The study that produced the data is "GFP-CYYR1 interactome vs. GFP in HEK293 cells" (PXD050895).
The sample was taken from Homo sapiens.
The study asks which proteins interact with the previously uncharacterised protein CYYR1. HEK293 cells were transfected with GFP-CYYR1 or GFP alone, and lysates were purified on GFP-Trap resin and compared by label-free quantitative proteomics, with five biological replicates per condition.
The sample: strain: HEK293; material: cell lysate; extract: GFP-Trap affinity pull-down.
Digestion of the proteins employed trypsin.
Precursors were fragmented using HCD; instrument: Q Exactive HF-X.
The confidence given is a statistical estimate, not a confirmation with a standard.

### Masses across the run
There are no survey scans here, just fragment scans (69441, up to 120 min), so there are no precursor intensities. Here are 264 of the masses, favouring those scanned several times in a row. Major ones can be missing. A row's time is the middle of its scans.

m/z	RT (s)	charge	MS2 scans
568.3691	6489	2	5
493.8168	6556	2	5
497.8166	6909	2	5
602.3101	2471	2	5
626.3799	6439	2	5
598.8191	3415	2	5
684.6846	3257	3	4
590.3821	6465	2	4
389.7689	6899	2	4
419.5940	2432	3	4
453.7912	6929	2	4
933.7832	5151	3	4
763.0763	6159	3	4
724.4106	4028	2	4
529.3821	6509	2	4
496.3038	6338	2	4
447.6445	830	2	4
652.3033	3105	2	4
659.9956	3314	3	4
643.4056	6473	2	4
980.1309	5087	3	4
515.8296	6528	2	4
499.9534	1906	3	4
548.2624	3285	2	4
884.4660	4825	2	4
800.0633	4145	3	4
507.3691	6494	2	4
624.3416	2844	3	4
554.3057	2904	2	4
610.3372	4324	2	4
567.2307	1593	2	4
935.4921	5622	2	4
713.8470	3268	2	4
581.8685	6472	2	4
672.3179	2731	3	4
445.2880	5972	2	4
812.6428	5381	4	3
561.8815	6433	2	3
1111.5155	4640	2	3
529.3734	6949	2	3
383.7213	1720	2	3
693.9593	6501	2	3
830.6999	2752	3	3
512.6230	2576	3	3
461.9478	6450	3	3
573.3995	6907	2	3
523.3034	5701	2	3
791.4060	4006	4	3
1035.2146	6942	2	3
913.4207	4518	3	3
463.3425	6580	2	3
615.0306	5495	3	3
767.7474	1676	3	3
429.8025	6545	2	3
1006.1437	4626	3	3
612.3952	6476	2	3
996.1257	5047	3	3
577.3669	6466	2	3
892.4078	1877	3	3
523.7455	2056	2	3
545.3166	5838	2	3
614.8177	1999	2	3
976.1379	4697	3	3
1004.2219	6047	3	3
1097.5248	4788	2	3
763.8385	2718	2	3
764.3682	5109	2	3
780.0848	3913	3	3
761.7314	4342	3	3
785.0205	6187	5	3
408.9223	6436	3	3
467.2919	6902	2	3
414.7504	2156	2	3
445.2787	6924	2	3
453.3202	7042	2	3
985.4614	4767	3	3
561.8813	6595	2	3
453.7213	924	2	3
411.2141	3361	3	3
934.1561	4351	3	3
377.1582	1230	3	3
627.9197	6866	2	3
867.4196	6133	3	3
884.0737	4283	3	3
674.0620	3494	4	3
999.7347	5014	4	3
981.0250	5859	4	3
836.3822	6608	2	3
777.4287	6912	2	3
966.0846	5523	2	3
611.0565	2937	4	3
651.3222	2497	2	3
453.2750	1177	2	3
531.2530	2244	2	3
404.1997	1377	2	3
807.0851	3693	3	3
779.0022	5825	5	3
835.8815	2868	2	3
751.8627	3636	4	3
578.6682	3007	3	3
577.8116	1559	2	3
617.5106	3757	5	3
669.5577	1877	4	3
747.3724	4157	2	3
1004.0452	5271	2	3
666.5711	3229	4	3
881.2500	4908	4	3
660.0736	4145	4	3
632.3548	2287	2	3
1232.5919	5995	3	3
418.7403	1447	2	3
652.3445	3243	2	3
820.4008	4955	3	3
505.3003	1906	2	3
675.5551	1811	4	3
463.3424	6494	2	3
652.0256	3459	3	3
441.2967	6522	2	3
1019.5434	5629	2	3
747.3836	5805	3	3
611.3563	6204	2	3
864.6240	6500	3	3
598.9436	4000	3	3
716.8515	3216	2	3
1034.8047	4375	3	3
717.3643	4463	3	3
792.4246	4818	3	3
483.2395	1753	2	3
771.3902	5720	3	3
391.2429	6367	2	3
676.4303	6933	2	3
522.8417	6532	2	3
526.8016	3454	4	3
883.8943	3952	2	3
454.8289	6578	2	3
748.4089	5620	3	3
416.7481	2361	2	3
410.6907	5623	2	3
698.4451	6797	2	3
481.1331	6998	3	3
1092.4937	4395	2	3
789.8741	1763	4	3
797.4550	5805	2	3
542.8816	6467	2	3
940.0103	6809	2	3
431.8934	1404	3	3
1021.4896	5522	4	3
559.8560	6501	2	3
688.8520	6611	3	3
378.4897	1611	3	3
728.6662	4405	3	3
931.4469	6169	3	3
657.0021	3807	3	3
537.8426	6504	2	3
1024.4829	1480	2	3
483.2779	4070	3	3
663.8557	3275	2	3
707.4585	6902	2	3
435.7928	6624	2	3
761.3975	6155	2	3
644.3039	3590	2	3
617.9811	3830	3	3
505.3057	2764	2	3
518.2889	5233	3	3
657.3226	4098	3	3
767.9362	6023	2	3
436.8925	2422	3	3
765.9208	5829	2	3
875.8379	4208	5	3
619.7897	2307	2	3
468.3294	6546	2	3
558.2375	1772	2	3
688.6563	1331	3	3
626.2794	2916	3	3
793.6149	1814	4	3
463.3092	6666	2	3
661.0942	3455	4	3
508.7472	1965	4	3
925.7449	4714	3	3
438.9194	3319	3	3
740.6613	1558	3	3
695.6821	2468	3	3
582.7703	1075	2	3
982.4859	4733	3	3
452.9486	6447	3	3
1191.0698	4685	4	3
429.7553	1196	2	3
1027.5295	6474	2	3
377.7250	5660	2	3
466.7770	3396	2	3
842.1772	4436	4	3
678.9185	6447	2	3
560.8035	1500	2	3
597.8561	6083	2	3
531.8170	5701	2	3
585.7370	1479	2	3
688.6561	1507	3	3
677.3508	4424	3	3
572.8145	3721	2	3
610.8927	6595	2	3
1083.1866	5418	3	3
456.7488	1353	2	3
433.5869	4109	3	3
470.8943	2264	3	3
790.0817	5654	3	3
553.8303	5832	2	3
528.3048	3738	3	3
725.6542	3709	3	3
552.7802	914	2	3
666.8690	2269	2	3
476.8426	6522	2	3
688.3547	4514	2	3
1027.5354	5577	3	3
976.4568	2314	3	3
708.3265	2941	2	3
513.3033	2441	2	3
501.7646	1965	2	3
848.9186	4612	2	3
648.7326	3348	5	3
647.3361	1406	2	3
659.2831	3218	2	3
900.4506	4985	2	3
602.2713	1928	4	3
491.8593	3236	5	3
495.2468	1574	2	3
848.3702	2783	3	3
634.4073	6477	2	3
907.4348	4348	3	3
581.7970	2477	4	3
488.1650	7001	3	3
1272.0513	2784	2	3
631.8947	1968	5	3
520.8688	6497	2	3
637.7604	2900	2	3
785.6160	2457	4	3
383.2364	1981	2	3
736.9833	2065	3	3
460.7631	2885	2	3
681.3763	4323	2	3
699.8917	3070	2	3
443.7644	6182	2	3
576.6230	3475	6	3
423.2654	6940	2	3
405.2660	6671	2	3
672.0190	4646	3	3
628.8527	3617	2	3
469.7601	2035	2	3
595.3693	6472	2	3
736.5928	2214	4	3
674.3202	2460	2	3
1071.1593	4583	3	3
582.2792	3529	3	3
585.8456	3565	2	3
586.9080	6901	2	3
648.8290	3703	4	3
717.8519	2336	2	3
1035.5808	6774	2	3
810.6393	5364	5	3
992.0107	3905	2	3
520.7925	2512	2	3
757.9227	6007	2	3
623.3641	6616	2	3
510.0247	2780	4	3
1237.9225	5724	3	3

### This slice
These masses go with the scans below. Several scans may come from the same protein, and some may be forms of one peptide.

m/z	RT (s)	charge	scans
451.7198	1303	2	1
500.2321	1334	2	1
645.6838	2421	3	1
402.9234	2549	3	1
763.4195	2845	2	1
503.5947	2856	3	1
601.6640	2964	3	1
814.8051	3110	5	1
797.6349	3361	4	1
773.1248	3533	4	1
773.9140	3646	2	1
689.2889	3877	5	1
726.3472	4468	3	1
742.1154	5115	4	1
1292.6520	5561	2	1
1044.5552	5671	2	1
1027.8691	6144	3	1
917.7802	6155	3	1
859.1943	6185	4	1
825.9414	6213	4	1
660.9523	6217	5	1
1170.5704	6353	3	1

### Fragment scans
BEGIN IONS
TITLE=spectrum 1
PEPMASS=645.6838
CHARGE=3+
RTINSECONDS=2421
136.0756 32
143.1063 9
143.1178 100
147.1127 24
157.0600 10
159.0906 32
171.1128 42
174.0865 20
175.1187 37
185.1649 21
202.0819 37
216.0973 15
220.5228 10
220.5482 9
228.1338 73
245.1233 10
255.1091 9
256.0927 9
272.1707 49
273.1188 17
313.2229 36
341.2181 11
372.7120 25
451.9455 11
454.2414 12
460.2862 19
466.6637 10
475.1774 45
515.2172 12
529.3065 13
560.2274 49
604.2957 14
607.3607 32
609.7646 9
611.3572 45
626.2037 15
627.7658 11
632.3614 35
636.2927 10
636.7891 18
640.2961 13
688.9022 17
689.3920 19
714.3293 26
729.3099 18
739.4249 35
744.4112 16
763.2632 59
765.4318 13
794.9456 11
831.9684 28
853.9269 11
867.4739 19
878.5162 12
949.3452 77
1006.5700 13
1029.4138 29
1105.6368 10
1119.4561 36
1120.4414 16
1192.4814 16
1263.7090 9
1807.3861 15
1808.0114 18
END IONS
Peak annotations:
y1	175.1187
y2	272.1707
y4	529.3065
y6	765.4318
y7	878.5162
y8	1006.5700
y9	1105.6368
y11	1263.7090
y11^2	632.3614
y12^2	688.9022
y13^2	739.4249
y15^2	831.9684
y16^2	867.4739
b2	202.0819
b3	273.1188
y5-NH3	611.3572
y14-NH3^2	794.9456
b3-H2O	255.1091
b3-NH3	256.0927
a2	174.0865
a3	245.1233
int(SAG)	216.0973
int(VQL)	341.2181
Candidates:
1. NSAGQTLSAVQLHVKEPR	99%
From: Obscurin-like protein 1 (OBSL1, O75147)

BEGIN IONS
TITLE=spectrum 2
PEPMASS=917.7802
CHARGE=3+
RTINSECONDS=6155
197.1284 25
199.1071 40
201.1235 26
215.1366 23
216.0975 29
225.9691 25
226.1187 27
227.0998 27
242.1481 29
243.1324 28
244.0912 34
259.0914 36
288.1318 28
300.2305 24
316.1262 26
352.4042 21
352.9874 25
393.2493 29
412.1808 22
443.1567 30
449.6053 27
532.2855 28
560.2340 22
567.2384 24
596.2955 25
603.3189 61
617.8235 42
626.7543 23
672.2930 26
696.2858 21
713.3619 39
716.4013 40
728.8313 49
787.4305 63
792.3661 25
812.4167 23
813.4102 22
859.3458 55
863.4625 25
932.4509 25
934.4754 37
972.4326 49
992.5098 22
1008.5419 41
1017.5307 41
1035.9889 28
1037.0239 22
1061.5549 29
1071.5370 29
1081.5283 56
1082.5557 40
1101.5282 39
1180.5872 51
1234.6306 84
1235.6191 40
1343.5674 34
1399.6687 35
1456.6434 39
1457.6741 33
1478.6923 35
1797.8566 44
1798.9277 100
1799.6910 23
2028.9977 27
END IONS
Peak annotations:
y3	393.2493
y3^2	197.1284
y9	1008.5419
y11	1234.6306
y11^2	617.8235
y13	1478.6923
b2	259.0914
b5	560.2340
b4-H2O	443.1567
Candidates:
1. EEMAVAADAATLVDEPESMVNLAFVK selected as M+1	60%
From: Ubiquitin carboxyl-terminal hydrolase 19 (USP19, O94966), if the peptide is right

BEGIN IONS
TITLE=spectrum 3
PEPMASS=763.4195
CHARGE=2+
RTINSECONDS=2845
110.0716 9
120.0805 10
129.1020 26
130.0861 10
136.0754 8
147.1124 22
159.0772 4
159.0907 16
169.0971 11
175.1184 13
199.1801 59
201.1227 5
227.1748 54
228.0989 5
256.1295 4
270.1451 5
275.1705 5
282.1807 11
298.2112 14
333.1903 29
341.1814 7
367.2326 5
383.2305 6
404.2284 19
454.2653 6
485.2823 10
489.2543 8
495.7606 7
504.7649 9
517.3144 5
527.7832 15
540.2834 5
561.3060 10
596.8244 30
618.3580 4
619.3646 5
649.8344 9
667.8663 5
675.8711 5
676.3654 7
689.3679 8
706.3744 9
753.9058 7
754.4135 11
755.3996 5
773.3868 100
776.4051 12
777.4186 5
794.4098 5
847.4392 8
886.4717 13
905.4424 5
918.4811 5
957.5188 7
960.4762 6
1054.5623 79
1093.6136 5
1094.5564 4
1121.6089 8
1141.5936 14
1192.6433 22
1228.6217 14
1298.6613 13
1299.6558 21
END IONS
Peak annotations:
y1	175.1184
y8	773.3868
y9	886.4717
y11	1054.5623
y11^2	527.7832
y12	1141.5936
y13	1228.6217
y14	1299.6558
b2	227.1748
b3	298.2112
b4-H2O	367.2326
b5-H2O	454.2653
a2	199.1801
parent-H2O^2	754.4135
int(AS)	159.0772
int(PA)	169.0971
int(SPA)	256.1295
int(PAL)	282.1807
Candidates:
1. LLASSPALPSSGAQAR	99%
From: G2 and S phase-expressed protein 1 (GTSE1, Q9NYZ3)

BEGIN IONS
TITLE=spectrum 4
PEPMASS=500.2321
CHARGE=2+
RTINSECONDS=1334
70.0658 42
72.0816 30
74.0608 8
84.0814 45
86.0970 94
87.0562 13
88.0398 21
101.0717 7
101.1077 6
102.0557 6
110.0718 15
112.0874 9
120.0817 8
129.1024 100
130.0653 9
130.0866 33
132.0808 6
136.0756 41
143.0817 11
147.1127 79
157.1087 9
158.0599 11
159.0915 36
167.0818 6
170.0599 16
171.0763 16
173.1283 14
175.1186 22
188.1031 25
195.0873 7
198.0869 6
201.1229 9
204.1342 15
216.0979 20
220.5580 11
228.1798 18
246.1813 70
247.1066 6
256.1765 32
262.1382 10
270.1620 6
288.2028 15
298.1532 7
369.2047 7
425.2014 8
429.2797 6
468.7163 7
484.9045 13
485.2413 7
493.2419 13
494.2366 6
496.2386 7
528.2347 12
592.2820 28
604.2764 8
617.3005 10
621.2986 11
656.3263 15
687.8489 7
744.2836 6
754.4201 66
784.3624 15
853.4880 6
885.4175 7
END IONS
Peak annotations:
y1	147.1127
y2	204.1342
y5	493.2419
y6	621.2986
y7	784.3624
y8	885.4175
b2	216.0979
y1-H2O	129.1024
y1-NH3	130.0866
y6-NH3	604.2764
b2-H2O	198.0869
a1	87.0562
a2	188.1031
T immonium	74.0608
K-NH3 immonium	84.0814
Q immonium	101.0717
K immonium	101.1077
Y immonium	136.0756
Candidates:
1. NTYQSAMGK	99%
From: DNA-directed RNA polymerase II subunit RPB2 (POLR2B, P30876)

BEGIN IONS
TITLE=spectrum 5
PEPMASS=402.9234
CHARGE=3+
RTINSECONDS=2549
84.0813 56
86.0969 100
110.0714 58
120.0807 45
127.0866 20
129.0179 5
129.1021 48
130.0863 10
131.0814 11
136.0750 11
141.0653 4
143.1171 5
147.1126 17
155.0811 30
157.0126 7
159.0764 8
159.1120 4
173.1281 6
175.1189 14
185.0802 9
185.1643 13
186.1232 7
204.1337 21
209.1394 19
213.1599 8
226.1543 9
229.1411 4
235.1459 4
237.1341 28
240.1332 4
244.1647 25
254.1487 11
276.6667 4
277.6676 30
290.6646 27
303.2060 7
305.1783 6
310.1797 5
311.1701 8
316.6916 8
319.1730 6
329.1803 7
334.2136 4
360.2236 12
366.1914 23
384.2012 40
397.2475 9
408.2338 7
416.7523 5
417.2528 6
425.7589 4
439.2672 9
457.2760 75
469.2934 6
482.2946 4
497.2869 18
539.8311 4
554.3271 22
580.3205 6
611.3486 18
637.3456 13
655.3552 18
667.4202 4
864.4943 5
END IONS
Peak annotations:
y1	147.1126
y2	244.1647
y10^2	539.8311
b2	186.1232
b8^2	425.7589
b9^2	482.2946
y1-H2O	129.1021
y1-NH3	130.0863
y2-H2O	226.1543
b6-NH3^2	310.1797
b8-H2O^2	416.7523
parent-NH3^3	397.2475
K-NH3 immonium	84.0813
L/I immonium	86.0969
H immonium	110.0714
Candidates:
1. KGSLLHLTLPK	99%
From: Ubiquitin carboxyl-terminal hydrolase 19 (USP19, O94966)
Probable second peptide in the scan: HVFLTGPPGVGK/3 at m/z 403.56, with y2 204.1337, b2 237.1341, y4 360.2236, b3 384.2012, y5 457.2760, b4 497.2869, y6 554.3271, y7 611.3486, b6 655.3552

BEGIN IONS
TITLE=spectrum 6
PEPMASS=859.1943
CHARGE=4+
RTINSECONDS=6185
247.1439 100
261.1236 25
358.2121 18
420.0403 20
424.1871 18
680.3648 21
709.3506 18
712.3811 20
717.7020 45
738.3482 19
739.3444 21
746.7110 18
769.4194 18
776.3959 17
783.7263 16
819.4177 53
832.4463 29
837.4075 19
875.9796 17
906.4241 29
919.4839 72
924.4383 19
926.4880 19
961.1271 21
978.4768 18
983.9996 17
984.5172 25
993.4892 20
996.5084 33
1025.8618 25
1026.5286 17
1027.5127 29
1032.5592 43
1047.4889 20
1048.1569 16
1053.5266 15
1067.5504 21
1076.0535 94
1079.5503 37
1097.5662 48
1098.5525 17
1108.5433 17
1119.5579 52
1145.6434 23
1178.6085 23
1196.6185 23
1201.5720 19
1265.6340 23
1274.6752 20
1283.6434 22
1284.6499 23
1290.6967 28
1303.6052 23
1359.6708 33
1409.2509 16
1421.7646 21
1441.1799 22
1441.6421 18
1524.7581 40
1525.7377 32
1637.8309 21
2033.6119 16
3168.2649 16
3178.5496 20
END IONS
Peak annotations:
y7	832.4463
y8	919.4839
y9	1032.5592
y10	1145.6434
y11	1274.6752
y12	1421.7646
y13	1524.7581
y14	1637.8309
y14^2	819.4177
y15^2	875.9796
y16^2	926.4880
y17^2	983.9996
y18^2	1027.5127
y19^2	1076.0535
y19^3	717.7020
y20^2	1119.5579
y20^3	746.7110
b2	247.1439
b9	996.5084
b10	1097.5662
b11	1196.6185
b12	1283.6434
b22^2	1201.5720
y19-NH3^2	1067.5504
b9-H2O	978.4768
b10-H2O	1079.5503
b11-H2O	1178.6085
b12-H2O	1265.6340
int(FLP)	358.2121
b12+i	1284.6499
Candidates:
1. VFLPSHSLDTVSPSDTLLCFELLSSELAKER	99%
From: Ubiquitin carboxyl-terminal hydrolase 19 (USP19, O94966)

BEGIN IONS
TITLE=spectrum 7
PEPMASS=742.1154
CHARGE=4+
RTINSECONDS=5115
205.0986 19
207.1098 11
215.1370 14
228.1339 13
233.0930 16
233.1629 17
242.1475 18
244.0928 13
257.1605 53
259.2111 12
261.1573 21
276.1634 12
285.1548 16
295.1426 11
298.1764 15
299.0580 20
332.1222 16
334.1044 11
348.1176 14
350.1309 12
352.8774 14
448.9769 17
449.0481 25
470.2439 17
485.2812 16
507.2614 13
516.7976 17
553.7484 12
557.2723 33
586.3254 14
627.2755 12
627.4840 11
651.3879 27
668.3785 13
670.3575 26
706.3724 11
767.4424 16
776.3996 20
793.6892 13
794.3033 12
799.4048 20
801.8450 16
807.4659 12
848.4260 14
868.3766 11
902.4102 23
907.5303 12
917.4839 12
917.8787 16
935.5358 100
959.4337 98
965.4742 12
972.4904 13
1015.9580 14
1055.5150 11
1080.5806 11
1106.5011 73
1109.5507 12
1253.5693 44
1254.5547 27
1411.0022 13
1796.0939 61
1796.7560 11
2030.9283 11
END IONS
Peak annotations:
y2	276.1634
y4	470.2439
y5	557.2723
y6	670.3575
y7	799.4048
y8	902.4102
y9	959.4337
y10	1106.5011
y10^2	553.7484
y11	1253.5693
y11^2	627.2755
y14^2	801.8450
y16^2	917.8787
y18	2030.9283
y18^2	1015.9580
y28^3	965.4742
b4	285.1548
b8	668.3785
b9	767.4424
b11	935.5358
b12^2	516.7976
b18-NH3^2	848.4260
a4	257.1605
int(TM-CO)	205.0986
int(GGL)	228.1339
int(TM)	233.0930
int(FF)	295.1426
int(PVT)	298.1764
int(DSF-H2O)	332.1222
int(MDS)	334.1044
int(TMD)	348.1176
int(DSF)	350.1309
Candidates:
1. AGGVGGLRVPAPVTMDSFFFGCELSGHTR	99%
From: Nucleoplasmin-3 (NPM3, O75607)

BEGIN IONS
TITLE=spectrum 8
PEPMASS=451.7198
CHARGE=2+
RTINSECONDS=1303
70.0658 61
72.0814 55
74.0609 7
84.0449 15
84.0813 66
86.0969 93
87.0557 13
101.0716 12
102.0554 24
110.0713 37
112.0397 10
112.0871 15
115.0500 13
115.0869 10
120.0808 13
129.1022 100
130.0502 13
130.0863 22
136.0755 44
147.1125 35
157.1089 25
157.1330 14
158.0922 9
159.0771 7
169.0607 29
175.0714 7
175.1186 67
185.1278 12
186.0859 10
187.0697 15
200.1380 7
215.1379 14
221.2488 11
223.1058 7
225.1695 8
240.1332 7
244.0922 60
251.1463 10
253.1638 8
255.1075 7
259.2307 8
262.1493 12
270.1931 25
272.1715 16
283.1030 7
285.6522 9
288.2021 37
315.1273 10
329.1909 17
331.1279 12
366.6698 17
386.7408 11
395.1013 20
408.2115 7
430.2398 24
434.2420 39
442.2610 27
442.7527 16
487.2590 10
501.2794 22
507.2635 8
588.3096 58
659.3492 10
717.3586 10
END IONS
Peak annotations:
y1	175.1186
y2	272.1715
y3	329.1909
y4	430.2398
y5	501.2794
y5^2	251.1463
y6	588.3096
y7	659.3492
b1	130.0502
b2	187.0697
b3	244.0922
b4	315.1273
y1-H2O	157.1089
y1-NH3	158.0922
y6-H2O^2	285.6522
b2-H2O	169.0607
a1	102.0554
a2	159.0771
int(GGA)	186.0859
P immonium	70.0658
T immonium	74.0609
R-NH3 immonium	112.0871
Candidates:
1. (+42.01)-SGGASATGPR	99%
From: Ubiquitin carboxyl-terminal hydrolase 19 (USP19, O94966)

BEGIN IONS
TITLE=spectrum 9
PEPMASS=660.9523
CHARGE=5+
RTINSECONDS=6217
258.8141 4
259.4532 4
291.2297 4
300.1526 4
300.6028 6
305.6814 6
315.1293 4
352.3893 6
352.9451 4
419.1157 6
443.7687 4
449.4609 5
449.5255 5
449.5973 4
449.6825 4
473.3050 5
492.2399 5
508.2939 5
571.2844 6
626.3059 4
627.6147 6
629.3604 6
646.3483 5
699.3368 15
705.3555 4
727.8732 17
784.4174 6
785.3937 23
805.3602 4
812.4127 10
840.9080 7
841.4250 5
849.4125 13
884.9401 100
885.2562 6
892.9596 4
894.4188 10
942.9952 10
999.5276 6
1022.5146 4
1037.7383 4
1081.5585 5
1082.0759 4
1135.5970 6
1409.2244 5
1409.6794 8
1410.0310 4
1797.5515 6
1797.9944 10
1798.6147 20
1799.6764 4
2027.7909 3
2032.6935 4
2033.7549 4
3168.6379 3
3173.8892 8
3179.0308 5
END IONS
Peak annotations:
y4	473.3050
y12^2	705.3555
y16^2	942.9952
y17^2	999.5276
b5	571.2844
b6	699.3368
b7	812.4127
Candidates:
1. GRDLEQILSQYITFVKPAFEEFCLPTKK	90%
From: Uridine-cytidine kinase 2 (UCK2, Q9BZX2)

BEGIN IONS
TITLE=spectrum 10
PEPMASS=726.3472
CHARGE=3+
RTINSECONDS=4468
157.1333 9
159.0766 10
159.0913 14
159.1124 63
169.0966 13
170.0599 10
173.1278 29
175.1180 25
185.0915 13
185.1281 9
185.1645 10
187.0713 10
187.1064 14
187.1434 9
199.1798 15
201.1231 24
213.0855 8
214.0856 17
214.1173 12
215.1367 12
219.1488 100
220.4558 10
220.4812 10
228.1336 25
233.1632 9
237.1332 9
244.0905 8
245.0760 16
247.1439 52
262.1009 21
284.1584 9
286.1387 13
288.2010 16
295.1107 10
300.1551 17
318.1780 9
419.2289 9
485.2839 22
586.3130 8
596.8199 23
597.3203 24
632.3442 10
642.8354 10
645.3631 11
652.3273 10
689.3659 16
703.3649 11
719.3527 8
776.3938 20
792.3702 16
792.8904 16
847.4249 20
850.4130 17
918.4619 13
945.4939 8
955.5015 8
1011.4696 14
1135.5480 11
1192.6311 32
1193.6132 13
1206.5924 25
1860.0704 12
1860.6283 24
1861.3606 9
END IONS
Peak annotations:
y1	175.1180
y5	645.3631
y10	1192.6311
y10^2	596.8199
b2	187.0713
b3	300.1551
a2	159.0766
y10^2+i	597.3203
Candidates:
1. ADIFM(+15.99)FDEPSSYLDVKQR	90%
From: ATP-binding cassette sub-family E member 1 (ABCE1, P61221)

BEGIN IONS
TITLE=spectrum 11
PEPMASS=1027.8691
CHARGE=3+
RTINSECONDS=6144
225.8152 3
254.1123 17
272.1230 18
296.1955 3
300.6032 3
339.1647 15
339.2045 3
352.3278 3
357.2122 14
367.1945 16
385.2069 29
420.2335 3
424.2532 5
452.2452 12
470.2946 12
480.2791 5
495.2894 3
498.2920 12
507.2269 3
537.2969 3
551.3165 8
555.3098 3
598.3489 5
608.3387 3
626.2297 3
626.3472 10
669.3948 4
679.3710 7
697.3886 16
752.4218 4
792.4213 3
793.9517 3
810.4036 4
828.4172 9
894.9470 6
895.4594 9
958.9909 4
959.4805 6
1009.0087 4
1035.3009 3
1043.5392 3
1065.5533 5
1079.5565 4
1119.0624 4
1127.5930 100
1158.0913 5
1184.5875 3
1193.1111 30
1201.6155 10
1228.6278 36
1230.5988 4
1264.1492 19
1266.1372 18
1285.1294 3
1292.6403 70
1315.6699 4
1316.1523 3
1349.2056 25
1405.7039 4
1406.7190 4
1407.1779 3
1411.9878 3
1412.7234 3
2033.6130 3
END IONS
Peak annotations:
y9	1043.5392
y22^2	1127.5930
y23^2	1193.1111
y24^2	1228.6278
y25^2	1264.1492
y26^2	1292.6403
y27^2	1349.2056
b3	272.1230
b4	385.2069
b5	498.2920
b6	555.3098
b7	626.3472
b8	697.3886
b9	828.4172
b13	1184.5875
y22-NH3^2	1119.0624
b3-H2O	254.1123
b4-H2O	367.1945
b5-H2O	480.2791
b6-H2O	537.2969
b7-H2O	608.3387
b8-H2O	679.3710
b9-H2O	810.4036
b12-H2O	1065.5533
a4	357.2122
a5	470.2946
a8	669.3948
Candidates:
1. PSSLLGAAMPASTSAAALQEALENAGRLIDR	90%
From: Nuclear pore complex protein Nup155 (NUP155, O75694)

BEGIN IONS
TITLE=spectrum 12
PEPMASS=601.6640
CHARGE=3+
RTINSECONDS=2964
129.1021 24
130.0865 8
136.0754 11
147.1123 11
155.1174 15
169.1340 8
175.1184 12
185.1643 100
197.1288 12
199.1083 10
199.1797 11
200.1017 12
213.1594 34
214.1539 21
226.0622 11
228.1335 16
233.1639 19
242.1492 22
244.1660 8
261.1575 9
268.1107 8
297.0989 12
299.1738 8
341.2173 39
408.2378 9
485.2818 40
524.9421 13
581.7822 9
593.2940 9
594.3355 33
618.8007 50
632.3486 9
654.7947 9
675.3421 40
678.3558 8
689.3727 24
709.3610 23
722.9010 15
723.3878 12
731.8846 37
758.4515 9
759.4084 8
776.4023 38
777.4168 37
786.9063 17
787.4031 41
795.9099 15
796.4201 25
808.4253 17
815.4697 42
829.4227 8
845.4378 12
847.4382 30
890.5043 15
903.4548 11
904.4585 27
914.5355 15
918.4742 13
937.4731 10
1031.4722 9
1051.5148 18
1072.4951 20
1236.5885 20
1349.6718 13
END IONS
Peak annotations:
y1	147.1123
y4	594.3355
y5	709.3610
y6	808.4253
y7	937.4731
y8	1051.5148
y10	1236.5885
y10^2	618.8007
y11	1349.6718
y11^2	675.3421
y12^2	731.8846
y13^2	795.9099
b2	213.1594
b3	341.2173
y1-H2O	129.1021
y1-NH3	130.0865
y9-NH3^2	581.7822
y13-H2O^2	786.9063
y13-NH3^2	787.4031
a2	185.1643
int(QL-CO)	214.1539
int(VQ)	228.1335
int(QL)	242.1492
Y immonium	136.0754
Candidates:
1. IVQLLGQNEVDYRQK	99%
From: Uridine-cytidine kinase 2 (UCK2, Q9BZX2)
Probable second peptide in the scan: AQIHDLVLVGGSTRIPK/3 at m/z 602.02, with b2 200.1017, y2 244.1660, b6 678.3558, y7 758.4515, y8 815.4697, b8 890.5043, y9 914.5355

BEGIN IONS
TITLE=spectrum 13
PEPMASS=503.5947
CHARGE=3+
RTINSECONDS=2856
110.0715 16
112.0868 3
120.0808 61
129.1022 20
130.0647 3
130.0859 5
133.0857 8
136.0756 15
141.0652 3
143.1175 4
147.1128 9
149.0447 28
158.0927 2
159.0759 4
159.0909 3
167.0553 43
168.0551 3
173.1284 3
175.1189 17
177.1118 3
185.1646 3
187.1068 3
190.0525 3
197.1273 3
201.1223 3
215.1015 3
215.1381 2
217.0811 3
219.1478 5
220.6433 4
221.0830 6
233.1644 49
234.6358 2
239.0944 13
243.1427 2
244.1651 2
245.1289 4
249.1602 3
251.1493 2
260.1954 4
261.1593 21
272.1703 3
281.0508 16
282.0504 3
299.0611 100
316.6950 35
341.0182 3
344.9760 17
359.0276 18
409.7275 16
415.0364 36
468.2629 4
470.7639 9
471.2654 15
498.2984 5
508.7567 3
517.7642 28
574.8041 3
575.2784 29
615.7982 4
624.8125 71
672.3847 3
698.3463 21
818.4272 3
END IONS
Peak annotations:
y1	175.1189
y5^2	316.6950
y7^2	409.7275
y9^2	517.7642
y10^2	575.2784
y11^2	624.8125
y12^2	698.3463
b2	261.1593
y1-NH3	158.0927
y9-H2O^2	508.7567
b11-NH3^2	615.7982
a2	233.1644
int(LS-CO)	173.1284
int(VD-CO)	187.1068
int(LS)	201.1223
int(VD)	215.1015
int(DT)	217.0811
R-NH3 immonium	112.0868
F immonium	120.0808
Candidates:
1. LFVDTDADTRLSR	99%
From: Uridine-cytidine kinase 2 (UCK2, Q9BZX2)

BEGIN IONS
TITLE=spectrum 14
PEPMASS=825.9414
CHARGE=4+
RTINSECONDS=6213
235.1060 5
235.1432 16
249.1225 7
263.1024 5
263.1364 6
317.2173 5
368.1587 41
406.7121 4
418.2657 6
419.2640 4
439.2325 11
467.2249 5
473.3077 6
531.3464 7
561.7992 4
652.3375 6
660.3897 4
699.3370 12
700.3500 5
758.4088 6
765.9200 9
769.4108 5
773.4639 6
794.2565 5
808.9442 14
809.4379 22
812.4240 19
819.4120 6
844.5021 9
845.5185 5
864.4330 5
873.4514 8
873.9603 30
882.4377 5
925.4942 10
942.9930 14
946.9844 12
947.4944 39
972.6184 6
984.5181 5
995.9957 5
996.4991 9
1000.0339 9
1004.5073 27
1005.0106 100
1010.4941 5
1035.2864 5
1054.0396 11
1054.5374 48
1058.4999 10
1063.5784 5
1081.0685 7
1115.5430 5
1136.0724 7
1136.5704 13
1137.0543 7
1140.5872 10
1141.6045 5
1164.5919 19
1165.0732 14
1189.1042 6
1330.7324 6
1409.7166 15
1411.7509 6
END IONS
The same neutral mass as scan 9, at another charge and at about the same time. The peaks in common include that scan's b6, b7, y4 and y16^2.
Peak annotations:
y4	473.3077
y12	1409.7166
y13^2	769.4108
y16^2	942.9930
y18^2	1081.0685
b6	699.3370
b7	812.4240
b7^2	406.7121
b8	925.4942
b10	1140.5872
b11^2	652.3375
y8-H2O	947.4944
y19-NH3^2	1136.5704
b10-H2O^2	561.7992
b15-H2O^2	873.4514
b15-NH3^2	873.9603
Candidates:
1. GRDLEQILSQYITFVKPAFEEFCLPTKK	90%
From: Uridine-cytidine kinase 2 (UCK2, Q9BZX2)
Probable second peptide in the scan: FGYVDFESAEDLEKALELTGLK/3 at m/z 825.41, with y3 317.2173, b3 368.1587, y4 418.2657, b4 467.2249, y5 531.3464, y6 660.3897

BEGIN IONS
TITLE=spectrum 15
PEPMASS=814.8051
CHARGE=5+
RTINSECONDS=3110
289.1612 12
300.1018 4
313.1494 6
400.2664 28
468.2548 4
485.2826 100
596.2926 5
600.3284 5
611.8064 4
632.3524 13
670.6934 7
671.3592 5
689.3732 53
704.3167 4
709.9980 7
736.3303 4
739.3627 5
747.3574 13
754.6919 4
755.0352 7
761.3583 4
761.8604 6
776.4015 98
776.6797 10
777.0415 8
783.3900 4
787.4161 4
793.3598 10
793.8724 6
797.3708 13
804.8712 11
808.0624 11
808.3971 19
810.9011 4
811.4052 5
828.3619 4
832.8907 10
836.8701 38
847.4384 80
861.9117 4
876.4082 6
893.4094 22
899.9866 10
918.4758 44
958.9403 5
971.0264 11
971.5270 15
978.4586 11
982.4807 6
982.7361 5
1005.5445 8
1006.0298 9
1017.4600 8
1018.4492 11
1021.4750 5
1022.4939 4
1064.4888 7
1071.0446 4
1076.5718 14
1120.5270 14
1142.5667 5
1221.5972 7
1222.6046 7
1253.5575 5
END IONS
Peak annotations:
y6	811.4052
y12^2	736.3303
y13^2	793.3598
y14^2	836.8701
y15^2	893.4094
y16^2	958.9403
y18^2	1064.4888
y18^3	709.9980
b20^2	971.0264
b22^2	1076.5718
y13-CH4SO^2	761.3583
y14-CH4SO^2	804.8712
y14-NH3^2	828.3619
y13-CH4SO^2+i	761.8604
b20^2+i	971.5270
Candidates:
1. AAPQSPSVPKKPGPPVLSSDPNMLSNEEAGHHFEQM(+15.99)LK selected as M+2	55%
From: Nuclear pore complex protein Nup155 (NUP155, O75694), if the peptide is right

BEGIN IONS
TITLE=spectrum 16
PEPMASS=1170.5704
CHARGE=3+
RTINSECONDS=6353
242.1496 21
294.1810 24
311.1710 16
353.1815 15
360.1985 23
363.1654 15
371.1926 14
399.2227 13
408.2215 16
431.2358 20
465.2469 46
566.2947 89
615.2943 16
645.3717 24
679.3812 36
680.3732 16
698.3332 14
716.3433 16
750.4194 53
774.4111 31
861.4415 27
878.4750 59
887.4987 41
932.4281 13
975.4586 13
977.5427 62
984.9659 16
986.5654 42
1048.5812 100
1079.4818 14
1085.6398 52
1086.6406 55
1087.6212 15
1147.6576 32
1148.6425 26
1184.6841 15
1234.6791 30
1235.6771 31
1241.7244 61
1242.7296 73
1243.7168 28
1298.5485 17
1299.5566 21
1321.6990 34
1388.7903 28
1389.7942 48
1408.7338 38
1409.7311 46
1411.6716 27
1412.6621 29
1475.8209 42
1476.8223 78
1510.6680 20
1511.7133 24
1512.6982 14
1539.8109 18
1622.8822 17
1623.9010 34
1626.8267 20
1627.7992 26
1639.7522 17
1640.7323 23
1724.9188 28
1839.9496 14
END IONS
Peak annotations:
y2	294.1810
y3	408.2215
y4	465.2469
y5	566.2947
y6	679.3812
y7	750.4194
y8	878.4750
y9	977.5427
y10	1048.5812
y11	1147.6576
y12	1234.6791
y13	1321.6990
y14	1408.7338
y15	1539.8109
y16	1626.8267
b3	363.1654
b14	1512.6982
y8-NH3	861.4415
int(LDAV)	399.2227
y12+i	1235.6771
y14+i	1409.7311
Candidates:
1. FTNLCLDAVCGYLVELQ(+0.98)SMSSSVAVQAITGNFK	45%
2. FTN(+0.98)LCLDAVCGYLVELQSMSSSVAVQAITGNFK	25%
3. FTNLCLDAVCGYLVELQSMSSSVAVQAITGNFK selected as M+1	15%
From: Nuclear pore complex protein Nup155 (NUP155, O75694)

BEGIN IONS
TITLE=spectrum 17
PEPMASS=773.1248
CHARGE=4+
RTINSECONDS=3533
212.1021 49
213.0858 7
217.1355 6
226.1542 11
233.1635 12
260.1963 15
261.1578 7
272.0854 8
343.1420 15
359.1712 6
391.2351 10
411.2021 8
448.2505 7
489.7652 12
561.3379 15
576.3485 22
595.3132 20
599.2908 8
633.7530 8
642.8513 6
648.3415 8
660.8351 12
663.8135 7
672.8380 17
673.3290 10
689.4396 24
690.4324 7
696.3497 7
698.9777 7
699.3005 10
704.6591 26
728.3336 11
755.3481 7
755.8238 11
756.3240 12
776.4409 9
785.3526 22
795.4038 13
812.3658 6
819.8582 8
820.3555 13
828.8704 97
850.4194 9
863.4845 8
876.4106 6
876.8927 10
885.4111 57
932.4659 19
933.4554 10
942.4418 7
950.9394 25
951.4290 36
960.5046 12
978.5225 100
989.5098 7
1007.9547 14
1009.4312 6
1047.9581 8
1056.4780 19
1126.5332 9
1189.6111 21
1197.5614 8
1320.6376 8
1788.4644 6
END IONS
Peak annotations:
y2	260.1963
y3	391.2351
y5	648.3415
y6	795.4038
y7	932.4659
y9	1126.5332
y10	1197.5614
y10^2	599.2908
y11^2	663.8135
y12^2	728.3336
y13^2	785.3526
y14^2	828.8704
y15^2	885.4111
y16^2	950.9394
y17^2	1007.9547
y18^2	1056.4780
y18^3	704.6591
b2	226.1542
b6	576.3485
b7	689.4396
b9	863.4845
b10	978.5225
b10^2	489.7652
b12	1189.6111
b12^2	595.3132
b13	1320.6376
b13^2	660.8351
y14-H2O^2	819.8582
y14-NH3^2	820.3555
y15-H2O^2	876.4106
y15-NH3^2	876.8927
y18-NH3^2	1047.9581
b10-H2O	960.5046
int(PN)	212.1021
int(DP)	213.0858
int(PNM)	343.1420
int(NML)	359.1712
int(PGPPV)	448.2505
int(PGPPVL)	561.3379
Candidates:
1. KPGPPVLSSDPNMLSNEEAGHHFEQMLK	99%
From: Nuclear pore complex protein Nup155 (NUP155, O75694)

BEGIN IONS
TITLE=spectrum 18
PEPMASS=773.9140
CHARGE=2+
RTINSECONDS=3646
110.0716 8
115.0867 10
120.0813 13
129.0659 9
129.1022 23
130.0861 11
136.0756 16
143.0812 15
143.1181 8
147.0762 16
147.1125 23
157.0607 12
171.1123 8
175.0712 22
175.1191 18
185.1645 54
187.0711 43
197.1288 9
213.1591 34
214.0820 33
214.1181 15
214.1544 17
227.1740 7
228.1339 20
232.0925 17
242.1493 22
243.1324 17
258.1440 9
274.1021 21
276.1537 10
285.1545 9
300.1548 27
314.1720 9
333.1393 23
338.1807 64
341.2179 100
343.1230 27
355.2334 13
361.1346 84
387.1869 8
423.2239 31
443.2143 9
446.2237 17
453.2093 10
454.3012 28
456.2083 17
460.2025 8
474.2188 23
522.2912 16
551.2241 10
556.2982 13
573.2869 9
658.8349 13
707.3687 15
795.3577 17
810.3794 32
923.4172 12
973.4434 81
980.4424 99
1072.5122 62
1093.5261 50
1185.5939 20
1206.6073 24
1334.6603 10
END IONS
Against scan 12, this peptide measures about 256.16 Da lighter. Recurring here: scan 12's b2 and b3. Moved by the same mass: scan 12's y4 to 338.1807 (y2 here), y5 to 453.2093 (y3 here), y8 to 795.3577 (y6 here), y10 to 980.4424 (y8 here), y11 to 1093.5261 (y9 here).
Peak annotations:
y1	175.1191
y2	338.1807
y3	453.2093
y6	795.3577
y7	923.4172
y8	980.4424
y9	1093.5261
y10	1206.6073
y11	1334.6603
b2	213.1591
b3	341.2179
b4	454.3012
y11-H2O^2	658.8349
a2	185.1645
int(QLL)	355.2334
Y immonium	136.0756
Candidates:
1. IVQLLGQNEVDYR	99%
From: Uridine-cytidine kinase 2 (UCK2, Q9BZX2)
Probable second peptide in the scan: SSGEIVYCGQVFEK/2 at m/z 773.37, with y1 147.1125, b2 175.0712, b3 232.0925, y2 276.1537, b4 361.1346, y3 423.2239, b5 474.2188, y4 522.2912, b6 573.2869, y6 707.3687, y7 810.3794, y8 973.4434, y9 1072.5122, y10 1185.5939

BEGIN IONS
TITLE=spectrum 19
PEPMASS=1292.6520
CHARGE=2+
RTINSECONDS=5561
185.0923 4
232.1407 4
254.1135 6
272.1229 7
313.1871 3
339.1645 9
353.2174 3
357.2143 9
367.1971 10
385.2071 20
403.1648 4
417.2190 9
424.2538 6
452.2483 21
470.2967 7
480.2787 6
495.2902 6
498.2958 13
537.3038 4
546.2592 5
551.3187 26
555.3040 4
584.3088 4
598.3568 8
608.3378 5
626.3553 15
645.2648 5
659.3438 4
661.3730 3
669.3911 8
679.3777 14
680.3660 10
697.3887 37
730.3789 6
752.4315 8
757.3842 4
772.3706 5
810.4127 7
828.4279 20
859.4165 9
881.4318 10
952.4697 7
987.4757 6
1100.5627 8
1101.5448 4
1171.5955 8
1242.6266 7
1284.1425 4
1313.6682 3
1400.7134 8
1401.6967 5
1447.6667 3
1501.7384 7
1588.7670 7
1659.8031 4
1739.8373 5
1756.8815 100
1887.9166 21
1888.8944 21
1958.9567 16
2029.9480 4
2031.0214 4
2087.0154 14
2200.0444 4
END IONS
Compared with scan 11, the neutral mass is about 497.30 Da lighter. The peaks in common include that scan's b3, b4, b5, b6, b7, b8 and b9.
Peak annotations:
y2	232.1407
y4	417.2190
y5	546.2592
y6	659.3438
y7	730.3789
y8	859.4165
y9	987.4757
y10	1100.5627
y11	1171.5955
y12	1242.6266
y13	1313.6682
y14	1400.7134
y15	1501.7384
y16	1588.7670
y17	1659.8031
y18	1756.8815
y19	1887.9166
y20	1958.9567
y22	2087.0154
b2	185.0923
b3	272.1229
b4	385.2071
b5	498.2958
b6	555.3040
b7	626.3553
b8	697.3887
b9	828.4279
y18-NH3	1739.8373
b3-H2O	254.1135
b4-H2O	367.1971
b5-H2O	480.2787
b6-H2O	537.3038
b7-H2O	608.3378
b8-H2O	679.3777
b9-H2O	810.4127
a4	357.2143
a5	470.2967
a7	598.3568
a8	669.3911
parent-NH3^2	1284.1425
int(ALQ)	313.1871
Candidates:
1. PSSLLGAAMPASTSAAALQEALENAGR	98%
From: Nuclear pore complex protein Nup155 (NUP155, O75694)

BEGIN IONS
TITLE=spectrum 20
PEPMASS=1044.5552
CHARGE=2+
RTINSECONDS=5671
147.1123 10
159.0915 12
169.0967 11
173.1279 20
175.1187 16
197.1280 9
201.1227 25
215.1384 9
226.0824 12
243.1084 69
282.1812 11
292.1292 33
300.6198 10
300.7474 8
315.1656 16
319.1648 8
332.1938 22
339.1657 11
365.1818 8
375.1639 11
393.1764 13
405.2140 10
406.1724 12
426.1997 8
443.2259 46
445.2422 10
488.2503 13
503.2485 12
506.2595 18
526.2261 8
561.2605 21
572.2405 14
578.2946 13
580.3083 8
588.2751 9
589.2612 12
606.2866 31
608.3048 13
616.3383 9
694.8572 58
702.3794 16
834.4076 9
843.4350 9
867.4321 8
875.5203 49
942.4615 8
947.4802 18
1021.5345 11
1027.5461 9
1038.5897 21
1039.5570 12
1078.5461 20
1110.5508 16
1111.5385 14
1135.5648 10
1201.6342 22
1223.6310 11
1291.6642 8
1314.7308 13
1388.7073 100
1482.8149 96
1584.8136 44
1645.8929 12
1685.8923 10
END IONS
Peak annotations:
y1	147.1123
y7	875.5203
y8	1038.5897
y10	1314.7308
y12	1482.8149
y13	1645.8929
b2	201.1227
b3	315.1656
b4	443.2259
b5	606.2866
b4-NH3	426.1997
b5-H2O	588.2751
b5-NH3	589.2612
a2	173.1279
a5	578.2946
int(PAL)	282.1812
int(NQY)	406.1724
int(YPAL)	445.2422
int(YPEL)	503.2485
int(PALYY)	608.3048
Candidates:
1. SLNQYPALYYPELYILK	99%
From: M-phase inducer phosphatase 3 (CDC25C, P30307)
Probable second peptide in the scan: AGYITPVPGGVGPMTVAMLMK/2 at m/z 1045.54, with b3 292.1292, b4 405.2140, b5 506.2595, b7 702.3794, y10 1078.5461, y14 1388.7073

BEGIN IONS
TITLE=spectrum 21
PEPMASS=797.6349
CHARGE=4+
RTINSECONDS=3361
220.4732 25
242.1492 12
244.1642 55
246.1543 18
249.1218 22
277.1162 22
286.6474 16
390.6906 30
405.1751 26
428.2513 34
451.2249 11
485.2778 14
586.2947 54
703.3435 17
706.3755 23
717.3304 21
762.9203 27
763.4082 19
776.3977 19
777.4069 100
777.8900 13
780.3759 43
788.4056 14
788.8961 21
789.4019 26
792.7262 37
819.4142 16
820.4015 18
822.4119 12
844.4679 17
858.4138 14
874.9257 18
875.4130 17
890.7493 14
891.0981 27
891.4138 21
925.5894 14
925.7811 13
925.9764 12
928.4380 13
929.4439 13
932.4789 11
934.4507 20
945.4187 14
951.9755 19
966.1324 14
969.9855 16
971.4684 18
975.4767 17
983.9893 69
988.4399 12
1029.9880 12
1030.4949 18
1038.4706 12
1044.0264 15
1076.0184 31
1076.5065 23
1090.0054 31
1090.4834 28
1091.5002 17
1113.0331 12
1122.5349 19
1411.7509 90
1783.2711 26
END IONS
Peak annotations:
y2	246.1543
y5	586.2947
y6	717.3304
y8	945.4187
y19^2	1090.0054
y23^3	890.7493
y24^3	928.4380
b2	277.1162
b3	405.1751
b17^2	1029.9880
b6-H2O	776.3977
b19-H2O^2	1113.0331
a2	249.1218
b17^2+i	1030.4949
Candidates:
1. FEQIYLSKPTHWERDGAPSPMMPNEAR	90%
From: DNA-directed RNA polymerase II subunit RPB2 (POLR2B, P30876)

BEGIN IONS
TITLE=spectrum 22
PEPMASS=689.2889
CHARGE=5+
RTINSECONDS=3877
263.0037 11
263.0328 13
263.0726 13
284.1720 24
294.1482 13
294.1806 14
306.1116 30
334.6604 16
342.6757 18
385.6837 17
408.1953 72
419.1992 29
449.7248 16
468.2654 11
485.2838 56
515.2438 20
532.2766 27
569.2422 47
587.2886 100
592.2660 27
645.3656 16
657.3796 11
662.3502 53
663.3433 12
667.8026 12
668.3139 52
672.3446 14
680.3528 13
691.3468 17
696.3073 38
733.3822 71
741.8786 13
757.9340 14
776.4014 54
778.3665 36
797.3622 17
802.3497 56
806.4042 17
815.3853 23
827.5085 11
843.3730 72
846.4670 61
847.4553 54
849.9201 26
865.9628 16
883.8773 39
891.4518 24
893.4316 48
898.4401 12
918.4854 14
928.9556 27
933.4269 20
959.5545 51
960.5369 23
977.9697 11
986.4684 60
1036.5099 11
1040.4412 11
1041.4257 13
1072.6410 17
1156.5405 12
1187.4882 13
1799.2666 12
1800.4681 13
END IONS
Peak annotations:
y2	284.1720
y8^2	515.2438
y17^2	1041.4257
b6	696.3073
b7	843.3730
b13^2	802.3497
y19-H2O^2	1187.4882
a6	668.3139
a7	815.3853
Candidates:
1. GGYRDFFPE(-18.01)YM(+15.99)ELCEPQSYCPMHHQDHK	15%
2. GGYRDFFPEYM(+15.99)E(-18.01)LCEPQSYCPMHHQDHK	15%
From: M-phase inducer phosphatase 3 (CDC25C, P30307), if the peptide is right

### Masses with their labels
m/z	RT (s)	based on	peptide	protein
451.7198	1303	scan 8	(+42.01)-SGGASATGPR	USP19
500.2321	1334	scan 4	NTYQSAMGK	POLR2B
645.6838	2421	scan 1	NSAGQTLSAVQLHVKEPR	OBSL1
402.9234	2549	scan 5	KGSLLHLTLPK	USP19
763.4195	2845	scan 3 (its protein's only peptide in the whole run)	LLASSPALPSSGAQAR	GTSE1 (rests on one peptide)
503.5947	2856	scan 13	LFVDTDADTRLSR	UCK2
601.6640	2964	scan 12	IVQLLGQNEVDYRQK	UCK2
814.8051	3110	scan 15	AAPQSPSVPKKPGPPVLSSDPNMLSNEEAGHHFEQM(+15.99)LK selected as M+2 (uncertain)	NUP155, if the peptide is right
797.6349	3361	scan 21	FEQIYLSKPTHWERDGAPSPMMPNEAR	POLR2B
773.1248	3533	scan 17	KPGPPVLSSDPNMLSNEEAGHHFEQMLK	NUP155
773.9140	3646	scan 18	IVQLLGQNEVDYR	UCK2
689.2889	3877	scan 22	GGYRDFFPE(-18.01)YM(+15.99)ELCEPQSYCPMHHQDHK (only a guess)	CDC25C, if the peptide is right
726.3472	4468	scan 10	ADIFM(+15.99)FDEPSSYLDVKQR	ABCE1
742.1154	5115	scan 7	AGGVGGLRVPAPVTMDSFFFGCELSGHTR	NPM3
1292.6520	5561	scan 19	PSSLLGAAMPASTSAAALQEALENAGR	NUP155
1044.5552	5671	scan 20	SLNQYPALYYPELYILK	CDC25C
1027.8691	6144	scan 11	PSSLLGAAMPASTSAAALQEALENAGRLIDR	NUP155
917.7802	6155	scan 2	EEMAVAADAATLVDEPESMVNLAFVK selected as M+1 (uncertain)	USP19, if the peptide is right
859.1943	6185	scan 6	VFLPSHSLDTVSPSDTLLCFELLSSELAKER	USP19
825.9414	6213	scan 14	GRDLEQILSQYITFVKPAFEEFCLPTKK	UCK2
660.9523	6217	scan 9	GRDLEQILSQYITFVKPAFEEFCLPTKK	UCK2
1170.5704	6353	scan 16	FTNLCLDAVCGYLVELQ(+0.98)SMSSSVAVQAITGNFK (uncertain)	NUP155

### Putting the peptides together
- Scans 4 and 21: 2 peptides of DNA-directed RNA polymerase II subunit RPB2 (POLR2B, P30876). These scans cover residues 88-114 and 722-730 of its 1174 residues.
- Scans 5, 6 and 8: 3 peptides of Ubiquitin carboxyl-terminal hydrolase 19 (USP19, O94966). These scans cover residues 2-11, 181-191 and 741-771 of its 1318 residues. Scan 2 may belong here too.
- Scans 9, 12, 13, 14 and 18: 4 peptides of Uridine-cytidine kinase 2 (UCK2, Q9BZX2). These scans cover residues 40-54, 153-165 and 175-202 of its 261 residues.
- Scans 11, 16, 17 and 19: 4 peptides of Nuclear pore complex protein Nup155 (NUP155, O75694). These scans cover residues 2-32, 998-1025 and 1349-1381 of its 1391 residues. Scan 15 may belong here too.